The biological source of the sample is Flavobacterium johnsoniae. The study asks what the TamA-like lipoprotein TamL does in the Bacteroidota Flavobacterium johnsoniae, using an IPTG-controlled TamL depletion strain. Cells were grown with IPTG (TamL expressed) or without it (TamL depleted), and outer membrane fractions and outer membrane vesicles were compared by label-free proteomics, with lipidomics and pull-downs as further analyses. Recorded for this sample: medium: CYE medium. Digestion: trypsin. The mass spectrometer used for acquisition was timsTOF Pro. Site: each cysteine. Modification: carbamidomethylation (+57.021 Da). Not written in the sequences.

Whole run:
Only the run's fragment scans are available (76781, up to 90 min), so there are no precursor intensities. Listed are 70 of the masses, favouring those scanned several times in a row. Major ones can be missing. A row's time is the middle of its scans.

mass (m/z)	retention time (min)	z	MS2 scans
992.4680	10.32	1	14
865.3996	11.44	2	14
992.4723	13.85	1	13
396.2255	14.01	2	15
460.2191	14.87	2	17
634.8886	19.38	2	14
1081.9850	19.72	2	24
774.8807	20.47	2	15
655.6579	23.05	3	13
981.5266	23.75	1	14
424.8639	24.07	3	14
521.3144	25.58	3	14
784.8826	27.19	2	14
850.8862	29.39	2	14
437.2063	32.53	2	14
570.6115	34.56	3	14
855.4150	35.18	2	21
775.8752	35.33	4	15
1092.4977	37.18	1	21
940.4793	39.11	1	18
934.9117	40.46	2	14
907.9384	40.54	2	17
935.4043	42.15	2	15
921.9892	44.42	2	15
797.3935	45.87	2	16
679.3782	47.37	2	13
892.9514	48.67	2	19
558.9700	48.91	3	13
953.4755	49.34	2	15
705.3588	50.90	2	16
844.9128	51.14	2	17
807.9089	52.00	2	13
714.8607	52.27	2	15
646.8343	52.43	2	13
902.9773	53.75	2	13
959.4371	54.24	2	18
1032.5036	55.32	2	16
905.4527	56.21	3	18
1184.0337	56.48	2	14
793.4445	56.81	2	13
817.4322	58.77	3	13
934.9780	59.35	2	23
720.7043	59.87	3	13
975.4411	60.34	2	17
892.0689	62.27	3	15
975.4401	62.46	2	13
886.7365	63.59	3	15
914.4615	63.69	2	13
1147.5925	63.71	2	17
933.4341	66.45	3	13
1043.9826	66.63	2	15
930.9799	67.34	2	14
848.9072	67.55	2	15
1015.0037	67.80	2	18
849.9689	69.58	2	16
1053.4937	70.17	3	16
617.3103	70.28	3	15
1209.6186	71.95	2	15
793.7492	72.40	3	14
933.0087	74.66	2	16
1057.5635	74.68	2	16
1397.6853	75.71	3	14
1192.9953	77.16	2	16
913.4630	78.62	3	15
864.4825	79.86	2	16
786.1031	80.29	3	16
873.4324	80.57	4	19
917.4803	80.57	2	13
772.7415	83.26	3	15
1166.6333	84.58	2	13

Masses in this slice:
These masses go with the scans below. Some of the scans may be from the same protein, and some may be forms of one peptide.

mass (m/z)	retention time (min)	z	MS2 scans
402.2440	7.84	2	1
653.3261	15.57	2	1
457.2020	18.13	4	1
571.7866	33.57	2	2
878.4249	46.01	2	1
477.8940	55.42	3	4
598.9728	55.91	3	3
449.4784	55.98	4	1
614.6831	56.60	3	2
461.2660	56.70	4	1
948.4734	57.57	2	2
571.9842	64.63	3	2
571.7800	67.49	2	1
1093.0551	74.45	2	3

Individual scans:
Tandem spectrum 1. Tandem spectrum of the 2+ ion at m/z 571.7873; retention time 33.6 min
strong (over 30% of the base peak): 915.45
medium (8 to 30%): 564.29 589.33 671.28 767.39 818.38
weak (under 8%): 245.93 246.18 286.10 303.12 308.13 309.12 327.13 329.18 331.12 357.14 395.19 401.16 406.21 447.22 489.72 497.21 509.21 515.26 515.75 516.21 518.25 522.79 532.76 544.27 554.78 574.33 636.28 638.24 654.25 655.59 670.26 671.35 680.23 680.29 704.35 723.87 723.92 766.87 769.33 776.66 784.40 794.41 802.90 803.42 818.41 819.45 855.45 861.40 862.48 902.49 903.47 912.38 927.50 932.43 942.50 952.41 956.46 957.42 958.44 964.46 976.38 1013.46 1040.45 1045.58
Fragment matches:
| m/z | ion |
|---|---|
| 246.18 | y2+ |
| 327.13 | internal PND |
| 589.33 | y5+ |
| 704.35 | y6+ |
| 818.38 | y7+ |
| 915.45 | y8+ |
Likeliest peptide: INPNDIDDVK
Match probability: 0.99
Could also be: none found

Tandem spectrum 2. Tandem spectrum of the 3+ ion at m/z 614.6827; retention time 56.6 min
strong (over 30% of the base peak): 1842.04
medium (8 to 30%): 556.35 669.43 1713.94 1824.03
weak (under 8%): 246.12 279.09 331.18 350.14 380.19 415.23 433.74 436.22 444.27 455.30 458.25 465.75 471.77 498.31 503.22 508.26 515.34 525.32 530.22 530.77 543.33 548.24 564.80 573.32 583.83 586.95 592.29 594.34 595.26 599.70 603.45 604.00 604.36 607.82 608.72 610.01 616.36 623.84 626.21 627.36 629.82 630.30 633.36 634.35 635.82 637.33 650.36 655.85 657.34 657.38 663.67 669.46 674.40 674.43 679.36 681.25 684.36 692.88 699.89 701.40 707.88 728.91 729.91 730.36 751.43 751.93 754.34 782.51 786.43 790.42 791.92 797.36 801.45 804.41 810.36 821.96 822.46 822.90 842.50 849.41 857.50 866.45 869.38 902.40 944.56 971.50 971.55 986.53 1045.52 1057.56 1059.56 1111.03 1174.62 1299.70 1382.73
Fragment matches:
| m/z | ion |
|---|---|
| 331.18 | b3+ |
| 444.27 | b4+ |
| 471.77 | y9++ |
| 515.34 | a5+ |
| 525.32 | b5-H2O+ |
| 530.77 | b9++ |
| 543.33 | b5+ |
| 556.35 | y6+ |
| 650.36 | y12++ |
| 657.38 | b6+ |
| 669.43 | y7+ |
| 699.89 | y13++ |
| 728.91 | b13++ |
| 782.51 | y8+ |
| 821.96 | y15++ |
| 1057.56 | y10+ |
| 1299.70 | y12+ |
| 1713.94 | y16+ |
| 1842.04 | prec+ |
Likeliest peptide: KAMLVNKDCIIGLAAPK
Match probability: 0.99
Could also be: none found

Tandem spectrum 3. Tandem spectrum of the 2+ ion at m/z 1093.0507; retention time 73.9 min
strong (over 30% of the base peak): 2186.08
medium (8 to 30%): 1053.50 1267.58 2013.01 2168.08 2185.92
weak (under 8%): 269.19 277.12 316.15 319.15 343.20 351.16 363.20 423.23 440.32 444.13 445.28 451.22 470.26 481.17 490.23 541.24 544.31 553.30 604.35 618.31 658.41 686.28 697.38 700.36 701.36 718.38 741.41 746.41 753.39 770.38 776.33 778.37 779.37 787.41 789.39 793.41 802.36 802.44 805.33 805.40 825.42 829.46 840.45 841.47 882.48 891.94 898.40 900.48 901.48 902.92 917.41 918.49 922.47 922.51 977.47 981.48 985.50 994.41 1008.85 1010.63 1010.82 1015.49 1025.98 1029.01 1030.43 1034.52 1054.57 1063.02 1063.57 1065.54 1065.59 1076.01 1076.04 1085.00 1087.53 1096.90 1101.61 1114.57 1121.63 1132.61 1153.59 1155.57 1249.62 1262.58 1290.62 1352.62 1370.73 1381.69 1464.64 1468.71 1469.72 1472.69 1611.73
Fragment matches:
| m/z | ion |
|---|---|
| 316.15 | internal SID |
| 470.26 | b5+ |
| 553.30 | b6-H2O+ |
| 700.36 | b7-H2O+ |
| 718.38 | b7+ |
| 753.39 | y6+ |
| 787.41 | b8-H2O+ |
| 805.40 | b8+ |
| 900.48 | b9-H2O+ |
| 918.49 | b9+ |
| 1053.50 | y9+ |
| 1114.57 | b11-H2O+ |
| 1132.61 | b11+ |
| 1267.58 | y11+ |
| 2013.01 | y18+ |
Likeliest peptide: TAPLSTFSIDVDNASYTNIR
Match probability: 0.90
Could also be: none found

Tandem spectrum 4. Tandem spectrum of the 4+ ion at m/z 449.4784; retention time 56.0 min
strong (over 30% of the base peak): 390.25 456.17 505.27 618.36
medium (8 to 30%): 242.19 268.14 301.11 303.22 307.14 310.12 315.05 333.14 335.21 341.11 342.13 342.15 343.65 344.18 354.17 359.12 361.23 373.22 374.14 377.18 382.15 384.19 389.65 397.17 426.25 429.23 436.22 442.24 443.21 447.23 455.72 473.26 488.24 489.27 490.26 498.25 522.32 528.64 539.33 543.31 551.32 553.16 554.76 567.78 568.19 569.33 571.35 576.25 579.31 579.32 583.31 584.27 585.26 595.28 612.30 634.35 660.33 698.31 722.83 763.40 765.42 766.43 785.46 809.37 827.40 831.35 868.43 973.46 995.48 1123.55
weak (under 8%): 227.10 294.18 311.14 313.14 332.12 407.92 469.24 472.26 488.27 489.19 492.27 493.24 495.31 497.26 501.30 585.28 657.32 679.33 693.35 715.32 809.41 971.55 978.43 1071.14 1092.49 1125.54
Fragment matches:
| m/z | ion |
|---|---|
| 303.22 | y2+ |
| 359.12 | internal END |
| 373.22 | y3-NH3+ |
| 390.25 | y3+ |
| 447.23 | b4+ |
| 472.26 | internal LDSR |
| 488.24 | y4-NH3+ |
| 505.27 | y4+ |
| 618.36 | y5+ |
| 765.42 | y6+ |
| 1123.55 | y9+ |
Likeliest peptide: GFELKPENDFLDSRK
Match probability: 0.90
Could also be: none found

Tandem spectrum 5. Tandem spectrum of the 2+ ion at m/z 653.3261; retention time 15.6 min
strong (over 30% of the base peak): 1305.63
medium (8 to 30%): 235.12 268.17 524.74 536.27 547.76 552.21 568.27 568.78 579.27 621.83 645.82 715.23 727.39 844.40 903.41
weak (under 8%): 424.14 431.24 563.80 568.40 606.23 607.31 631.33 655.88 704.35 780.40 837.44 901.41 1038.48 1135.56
Fragment matches:
| m/z | ion |
|---|---|
| 268.17 | b3+ |
| 536.27 | y11-CH4SO++ |
| 568.27 | y11++ |
| 579.27 | y5+ |
| 727.39 | b8+ |
| 780.40 | y8-CH4SO+ |
| 837.44 | b10-H2O+ |
| 844.40 | y8+ |
| 901.41 | y9+ |
| 1038.48 | y10+ |
Likeliest peptide: GIPHGPAPGAM[+15.9949]ER
Match probability: 0.90
Could also be: none found

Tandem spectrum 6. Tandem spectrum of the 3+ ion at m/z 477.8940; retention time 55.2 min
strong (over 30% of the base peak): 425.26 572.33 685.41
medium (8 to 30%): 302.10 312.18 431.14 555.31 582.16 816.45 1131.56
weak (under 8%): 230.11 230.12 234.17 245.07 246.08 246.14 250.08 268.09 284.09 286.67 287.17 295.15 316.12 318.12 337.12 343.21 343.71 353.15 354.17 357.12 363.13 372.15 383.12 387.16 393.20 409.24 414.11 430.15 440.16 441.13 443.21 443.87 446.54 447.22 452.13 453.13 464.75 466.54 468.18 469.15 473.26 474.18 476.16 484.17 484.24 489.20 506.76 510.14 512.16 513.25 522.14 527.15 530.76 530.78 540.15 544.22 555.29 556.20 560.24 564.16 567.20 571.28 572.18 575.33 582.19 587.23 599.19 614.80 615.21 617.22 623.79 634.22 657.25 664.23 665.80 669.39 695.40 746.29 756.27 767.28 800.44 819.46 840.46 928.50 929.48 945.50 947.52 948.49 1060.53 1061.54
Fragment matches:
| m/z | ion |
|---|---|
| 284.09 | b3-NH3+ |
| 286.67 | y4++ |
| 295.15 | y2-NH3+ |
| 302.10 | internal DAD |
| 312.18 | y2+ |
| 343.21 | y5++ |
| 372.15 | b4+ |
| 425.26 | y3+ |
| 431.14 | internal DADE |
| 464.75 | y7-NH3++ |
| 473.26 | y7++ |
| 489.20 | internal DEML |
| 530.76 | y8++ |
| 555.31 | y4-NH3+ |
| 572.33 | y4+ |
| 599.19 | b6-NH3+ |
| 614.80 | y10-H2O++ |
| 623.79 | y10++ |
| 685.41 | y5+ |
| 816.45 | y6+ |
| 945.50 | y7+ |
| 1060.53 | y8+ |
| 1061.54 | y8+ 13C |
| 1131.56 | y9+ |
Likeliest peptide: NADADEMLFIHR
Match probability: 0.99
Could also be: none found

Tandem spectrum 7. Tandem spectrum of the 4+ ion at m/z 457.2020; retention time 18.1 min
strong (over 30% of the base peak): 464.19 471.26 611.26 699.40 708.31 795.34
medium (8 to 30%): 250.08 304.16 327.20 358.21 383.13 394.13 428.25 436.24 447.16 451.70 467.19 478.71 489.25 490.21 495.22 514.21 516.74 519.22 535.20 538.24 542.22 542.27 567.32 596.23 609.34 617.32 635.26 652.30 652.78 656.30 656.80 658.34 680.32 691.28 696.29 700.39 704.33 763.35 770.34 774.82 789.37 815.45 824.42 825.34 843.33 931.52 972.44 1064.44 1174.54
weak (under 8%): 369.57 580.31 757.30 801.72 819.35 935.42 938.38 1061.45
Fragment matches:
| m/z | ion |
|---|---|
| 304.16 | y2+ |
| 447.16 | y3-NH3+ |
| 464.19 | y3+ |
| 611.26 | y4+ |
| 635.26 | b6-NH3+ |
| 656.30 | y10++ |
| 656.80 | y10++ 13C |
| 691.28 | y5-NH3+ |
| 708.31 | y5+ |
| 795.34 | y6+ |
| 1061.45 | y8+ |
| 1174.54 | y9+ |
Likeliest peptide: NQSGQHLEHSPFCER
Match probability: 0.90
Could also be: none found

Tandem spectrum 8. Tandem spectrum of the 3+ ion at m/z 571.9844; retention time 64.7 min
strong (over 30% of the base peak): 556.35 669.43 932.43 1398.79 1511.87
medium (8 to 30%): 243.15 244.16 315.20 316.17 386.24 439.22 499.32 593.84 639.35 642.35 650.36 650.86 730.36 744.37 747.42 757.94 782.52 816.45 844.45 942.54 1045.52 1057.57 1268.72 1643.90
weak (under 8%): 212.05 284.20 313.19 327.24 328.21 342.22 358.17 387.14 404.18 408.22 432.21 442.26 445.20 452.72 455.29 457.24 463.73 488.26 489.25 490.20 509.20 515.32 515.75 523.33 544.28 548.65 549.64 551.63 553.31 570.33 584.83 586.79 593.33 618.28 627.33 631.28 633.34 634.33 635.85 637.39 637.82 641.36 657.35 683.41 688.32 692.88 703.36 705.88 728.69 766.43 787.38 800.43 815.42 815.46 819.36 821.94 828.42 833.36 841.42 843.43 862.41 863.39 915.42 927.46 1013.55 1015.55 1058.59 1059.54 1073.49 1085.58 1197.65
Relative to scan 2, the neutral mass is about 128.09 Da lighter. Recurring here: scan 2's y6+, y7+, y8+, y10+ and y12++. Moved by the same mass: that scan's b4+ to 316.17 (b3+ here).
Fragment matches:
| m/z | ion |
|---|---|
| 244.16 | y2+ |
| 284.20 | internal IIG |
| 313.19 | internal GLAA |
| 315.20 | y3+ |
| 316.17 | b3+ |
| 386.24 | y4+ |
| 455.29 | internal LVNK |
| 457.24 | internal VNKD |
| 499.32 | y5+ |
| 556.35 | y6+ |
| 584.83 | y11-NH3++ |
| 593.33 | y11++ |
| 641.36 | y12-H2O++ |
| 650.36 | y12++ |
| 650.86 | y12++ 13C |
| 669.43 | y7+ |
| 747.42 | y14-H2O++ |
| 782.52 | y8+ |
| 821.94 | y15++ |
| 915.42 | b8-NH3+ |
| 932.43 | b8+ |
| 942.54 | y9+ |
| 1045.52 | b9+ |
| 1057.57 | y10+ |
| 1398.79 | y13+ |
| 1511.87 | y14+ |
Likeliest peptide: AMLVNKDCIIGLAAPK
Match probability: 0.99
Could also be: none found

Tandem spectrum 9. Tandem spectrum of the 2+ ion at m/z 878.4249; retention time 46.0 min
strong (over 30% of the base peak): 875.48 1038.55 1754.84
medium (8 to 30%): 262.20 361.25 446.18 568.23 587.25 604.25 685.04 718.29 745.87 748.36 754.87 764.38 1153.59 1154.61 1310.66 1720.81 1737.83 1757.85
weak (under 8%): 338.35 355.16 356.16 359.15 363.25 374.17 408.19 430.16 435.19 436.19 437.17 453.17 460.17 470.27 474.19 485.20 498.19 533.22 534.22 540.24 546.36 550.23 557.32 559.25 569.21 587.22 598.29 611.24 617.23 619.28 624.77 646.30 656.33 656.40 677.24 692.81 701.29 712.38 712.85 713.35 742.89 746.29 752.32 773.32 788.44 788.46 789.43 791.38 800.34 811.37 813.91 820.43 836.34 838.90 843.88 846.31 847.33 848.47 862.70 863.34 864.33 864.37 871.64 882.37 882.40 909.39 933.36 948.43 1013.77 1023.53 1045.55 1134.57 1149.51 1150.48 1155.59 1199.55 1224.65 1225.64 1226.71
Fragment matches:
| m/z | ion |
|---|---|
| 361.25 | y3+ |
| 374.17 | internal TNSA |
| 446.18 | b4+ |
| 533.22 | b5+ |
| 587.22 | b6-NH3+ |
| 604.25 | b6+ |
| 656.40 | y6-H2O+ |
| 712.85 | y13++ |
| 713.35 | y13++ 13C |
| 718.29 | b7+ |
| 754.87 | y14-NH3++ |
| 788.44 | y7+ |
| 863.34 | b8-H2O+ |
| 864.33 | b8-NH3+ |
| 875.48 | y8+ |
| 1038.55 | y9+ |
| 1134.57 | y10-H2O+ |
| 1310.66 | y12+ |
Likeliest peptide: TETNSANYSNELATIK
Match probability: 0.99
Could also be: none found

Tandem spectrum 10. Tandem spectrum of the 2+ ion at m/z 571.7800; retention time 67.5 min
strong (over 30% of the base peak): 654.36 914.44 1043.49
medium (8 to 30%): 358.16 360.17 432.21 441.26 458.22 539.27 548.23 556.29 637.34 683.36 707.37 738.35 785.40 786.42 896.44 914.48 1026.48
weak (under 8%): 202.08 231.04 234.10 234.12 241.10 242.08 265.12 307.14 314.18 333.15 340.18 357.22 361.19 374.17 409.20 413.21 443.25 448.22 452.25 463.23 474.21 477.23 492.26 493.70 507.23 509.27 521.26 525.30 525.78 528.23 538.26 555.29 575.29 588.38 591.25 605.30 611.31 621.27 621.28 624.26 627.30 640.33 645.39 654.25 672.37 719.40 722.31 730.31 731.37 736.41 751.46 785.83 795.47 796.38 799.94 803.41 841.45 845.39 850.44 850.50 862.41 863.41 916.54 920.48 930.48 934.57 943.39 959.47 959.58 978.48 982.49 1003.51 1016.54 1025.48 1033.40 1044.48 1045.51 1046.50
Fragment matches:
| m/z | ion |
|---|---|
| 358.16 | b3+ |
| 441.26 | y3+ |
| 538.26 | y4-NH3+ |
| 555.29 | y4+ |
| 637.34 | y5-NH3+ |
| 654.36 | y5+ |
| 785.40 | y6+ |
| 896.44 | y7-H2O+ |
| 914.44 | y7+ |
| 1025.48 | y8-H2O+ |
| 1043.49 | y8+ |
Likeliest peptide: VEEMVNFFK
Match probability: 0.99
Could also be: none found

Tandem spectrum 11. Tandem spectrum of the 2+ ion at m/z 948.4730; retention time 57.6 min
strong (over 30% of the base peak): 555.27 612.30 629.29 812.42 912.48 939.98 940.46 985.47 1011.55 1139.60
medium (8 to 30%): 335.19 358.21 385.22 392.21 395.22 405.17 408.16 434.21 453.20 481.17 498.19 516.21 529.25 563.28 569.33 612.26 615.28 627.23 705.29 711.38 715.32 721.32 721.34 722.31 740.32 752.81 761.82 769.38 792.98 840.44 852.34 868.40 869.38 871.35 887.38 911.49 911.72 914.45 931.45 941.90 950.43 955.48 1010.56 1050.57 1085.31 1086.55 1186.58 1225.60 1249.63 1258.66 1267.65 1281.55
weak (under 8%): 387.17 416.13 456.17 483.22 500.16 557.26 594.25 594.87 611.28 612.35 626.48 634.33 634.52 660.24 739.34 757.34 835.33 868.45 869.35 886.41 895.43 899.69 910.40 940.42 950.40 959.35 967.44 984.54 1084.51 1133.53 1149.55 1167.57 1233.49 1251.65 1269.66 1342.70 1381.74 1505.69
Fragment matches:
| m/z | ion |
|---|---|
| 335.19 | y3+ |
| 392.21 | y4+ |
| 498.19 | b5-H2O+ |
| 516.21 | b5+ |
| 555.27 | y5+ |
| 611.28 | b6-H2O+ |
| 612.26 | b6-NH3+ |
| 612.30 | y6+ |
| 629.29 | b6+ |
| 634.33 | y12++ |
| 711.38 | y7+ |
| 739.34 | b7-H2O+ |
| 740.32 | b7-NH3+ |
| 757.34 | b7+ |
| 812.42 | y8+ |
| 840.44 | y16++ |
| 868.40 | b8-H2O+ |
| 869.35 | b8-NH3+ |
| 911.49 | y9+ |
| 939.98 | prec-NH3++ |
| 967.44 | b9-H2O+ |
| 985.47 | b9+ |
| 1010.56 | y10+ |
| 1084.51 | b10+ |
| 1139.60 | y11+ |
| 1167.57 | b11-H2O+ |
| 1249.63 | y12-H2O+ |
| 1267.65 | y12+ |
Likeliest peptide: ESGNQLQEVVTVGYGTSK
Match probability: 0.99
Could also be: none found

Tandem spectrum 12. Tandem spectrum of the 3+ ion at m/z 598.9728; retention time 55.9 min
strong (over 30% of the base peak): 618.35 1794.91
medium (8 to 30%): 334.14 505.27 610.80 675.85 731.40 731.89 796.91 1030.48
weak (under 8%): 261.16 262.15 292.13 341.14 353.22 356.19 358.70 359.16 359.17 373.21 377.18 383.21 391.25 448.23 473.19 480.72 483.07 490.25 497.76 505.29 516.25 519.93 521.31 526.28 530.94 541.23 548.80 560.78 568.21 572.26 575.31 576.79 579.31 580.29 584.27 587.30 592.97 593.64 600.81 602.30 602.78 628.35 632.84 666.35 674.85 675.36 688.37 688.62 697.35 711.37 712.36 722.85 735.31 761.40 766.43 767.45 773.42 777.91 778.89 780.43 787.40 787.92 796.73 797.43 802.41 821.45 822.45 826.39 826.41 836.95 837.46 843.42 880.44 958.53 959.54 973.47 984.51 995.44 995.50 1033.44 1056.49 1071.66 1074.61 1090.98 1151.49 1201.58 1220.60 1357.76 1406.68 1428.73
Fragment matches:
| m/z | ion |
|---|---|
| 334.14 | b3+ |
| 359.17 | internal DSR |
| 383.21 | y6++ |
| 497.76 | y8++ |
| 505.27 | y4+ |
| 530.94 | y13+++ |
| 575.31 | b5+ |
| 592.97 | prec-H2O+++ |
| 602.30 | y10-NH3++ |
| 610.80 | y10++ |
| 618.35 | y5+ |
| 674.85 | y11++ |
| 731.40 | y12++ |
| 787.40 | y13-NH3++ |
| 880.44 | y7+ |
| 1030.48 | b9+ |
| 1220.60 | y10+ |
| 1794.91 | prec+ |
Likeliest peptide: GFELKPENDFLDSRK
Match probability: 0.99
Could also be: none found

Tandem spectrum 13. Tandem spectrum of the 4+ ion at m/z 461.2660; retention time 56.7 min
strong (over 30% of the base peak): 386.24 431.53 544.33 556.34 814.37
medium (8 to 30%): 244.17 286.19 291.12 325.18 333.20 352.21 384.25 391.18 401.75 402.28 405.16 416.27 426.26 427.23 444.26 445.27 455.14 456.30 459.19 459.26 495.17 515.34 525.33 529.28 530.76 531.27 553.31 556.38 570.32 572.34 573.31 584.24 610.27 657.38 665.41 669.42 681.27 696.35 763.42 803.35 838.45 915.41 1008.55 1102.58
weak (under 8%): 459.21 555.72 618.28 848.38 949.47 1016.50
The same neutral mass as scan 2, in a different charge state and at about the same time. Recurring here: that scan's b6+, b9++, y6+ and y7+.
Fragment matches:
| m/z | ion |
|---|---|
| 244.17 | y2+ |
| 386.24 | y4+ |
| 426.26 | b4-H2O+ |
| 427.23 | b4-NH3+ |
| 444.26 | b4+ |
| 529.28 | y10++ |
| 530.76 | b9++ |
| 556.34 | y6+ |
| 657.38 | b6+ |
| 669.42 | y7+ |
Likeliest peptide: KAMLVNKDCIIGLAAPK
Match probability: 0.99
Could also be: none found

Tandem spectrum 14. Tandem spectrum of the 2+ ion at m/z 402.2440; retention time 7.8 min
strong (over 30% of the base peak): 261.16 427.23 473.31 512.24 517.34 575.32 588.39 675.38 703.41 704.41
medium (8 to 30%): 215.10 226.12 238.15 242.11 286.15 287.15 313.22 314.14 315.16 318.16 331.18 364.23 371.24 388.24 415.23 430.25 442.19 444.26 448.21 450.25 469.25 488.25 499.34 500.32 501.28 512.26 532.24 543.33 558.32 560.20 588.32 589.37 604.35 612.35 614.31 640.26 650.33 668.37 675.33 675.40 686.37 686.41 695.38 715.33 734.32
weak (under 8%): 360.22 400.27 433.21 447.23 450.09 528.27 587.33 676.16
Relative to scan 2, this peptide measures about 1038.55 Da lighter. Recurring here: scan 2's b3+ and b5+. Moved by the same mass: scan 2's y16+ to 675.38 (y6+ here).
Fragment matches:
| m/z | ion |
|---|---|
| 261.16 | y2+ |
| 331.18 | b3+ |
| 427.23 | b4-NH3+ |
| 444.26 | b4+ |
| 473.31 | y4+ |
| 543.33 | b5+ |
| 587.33 | y5-NH3+ |
| 604.35 | y5+ |
| 675.38 | y6+ |
Likeliest peptide: KAMLVNK
Match probability: 0.95
Could also be: none found

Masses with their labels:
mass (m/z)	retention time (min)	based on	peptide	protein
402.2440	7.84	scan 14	KAMLVNK	Homogentisate 1,2-dioxygenase (A5FM05)
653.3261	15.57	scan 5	GIPHGPAPGAM[+15.9949]ER	Homogentisate 1,2-dioxygenase (A5FM05)
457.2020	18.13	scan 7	NQSGQHLEHSPFCER	Homogentisate 1,2-dioxygenase (A5FM05)
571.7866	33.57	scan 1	INPNDIDDVK	Ca-activated chloride channel family protein (A0A1M5JNH1)
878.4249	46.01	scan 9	TETNSANYSNELATIK	Ca-activated chloride channel family protein (A0A1M5JNH1)
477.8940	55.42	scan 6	NADADEMLFIHR	Homogentisate 1,2-dioxygenase (A5FM05)
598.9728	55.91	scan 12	GFELKPENDFLDSRK	Homogentisate 1,2-dioxygenase (A5FM05)
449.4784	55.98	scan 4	GFELKPENDFLDSRK	Homogentisate 1,2-dioxygenase (A5FM05)
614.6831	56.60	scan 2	KAMLVNKDCIIGLAAPK	Homogentisate 1,2-dioxygenase (A5FM05)
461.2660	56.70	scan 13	KAMLVNKDCIIGLAAPK	Homogentisate 1,2-dioxygenase (A5FM05)
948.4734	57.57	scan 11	ESGNQLQEVVTVGYGTSK	Ca-activated chloride channel family protein (A0A1M5JNH1)
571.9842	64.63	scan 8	AMLVNKDCIIGLAAPK	Homogentisate 1,2-dioxygenase (A5FM05)
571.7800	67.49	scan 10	VEEMVNFFK	Ca-activated chloride channel family protein (A0A1M5JNH1)
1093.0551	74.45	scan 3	TAPLSTFSIDVDNASYTNIR	Ca-activated chloride channel family protein (A0A1M5JNH1)

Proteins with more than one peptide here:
- Scans 1, 3, 9, 10 and 11: 5 peptides of Ca-activated chloride channel family protein (SAMN05444388_102617, A0A1M5JNH1). These scans cover residues 96-113, 178-187, 256-275, 291-299 and 605-620 of its 709 residues.
- Scans 2, 4, 5, 6, 7, 8, 12, 13 and 14: 7 peptides of Homogentisate 1,2-dioxygenase (Fjoh_0728, A5FM05). These scans cover residues 78-108, 118-129, 185-199 and 333-345 of its 385 residues.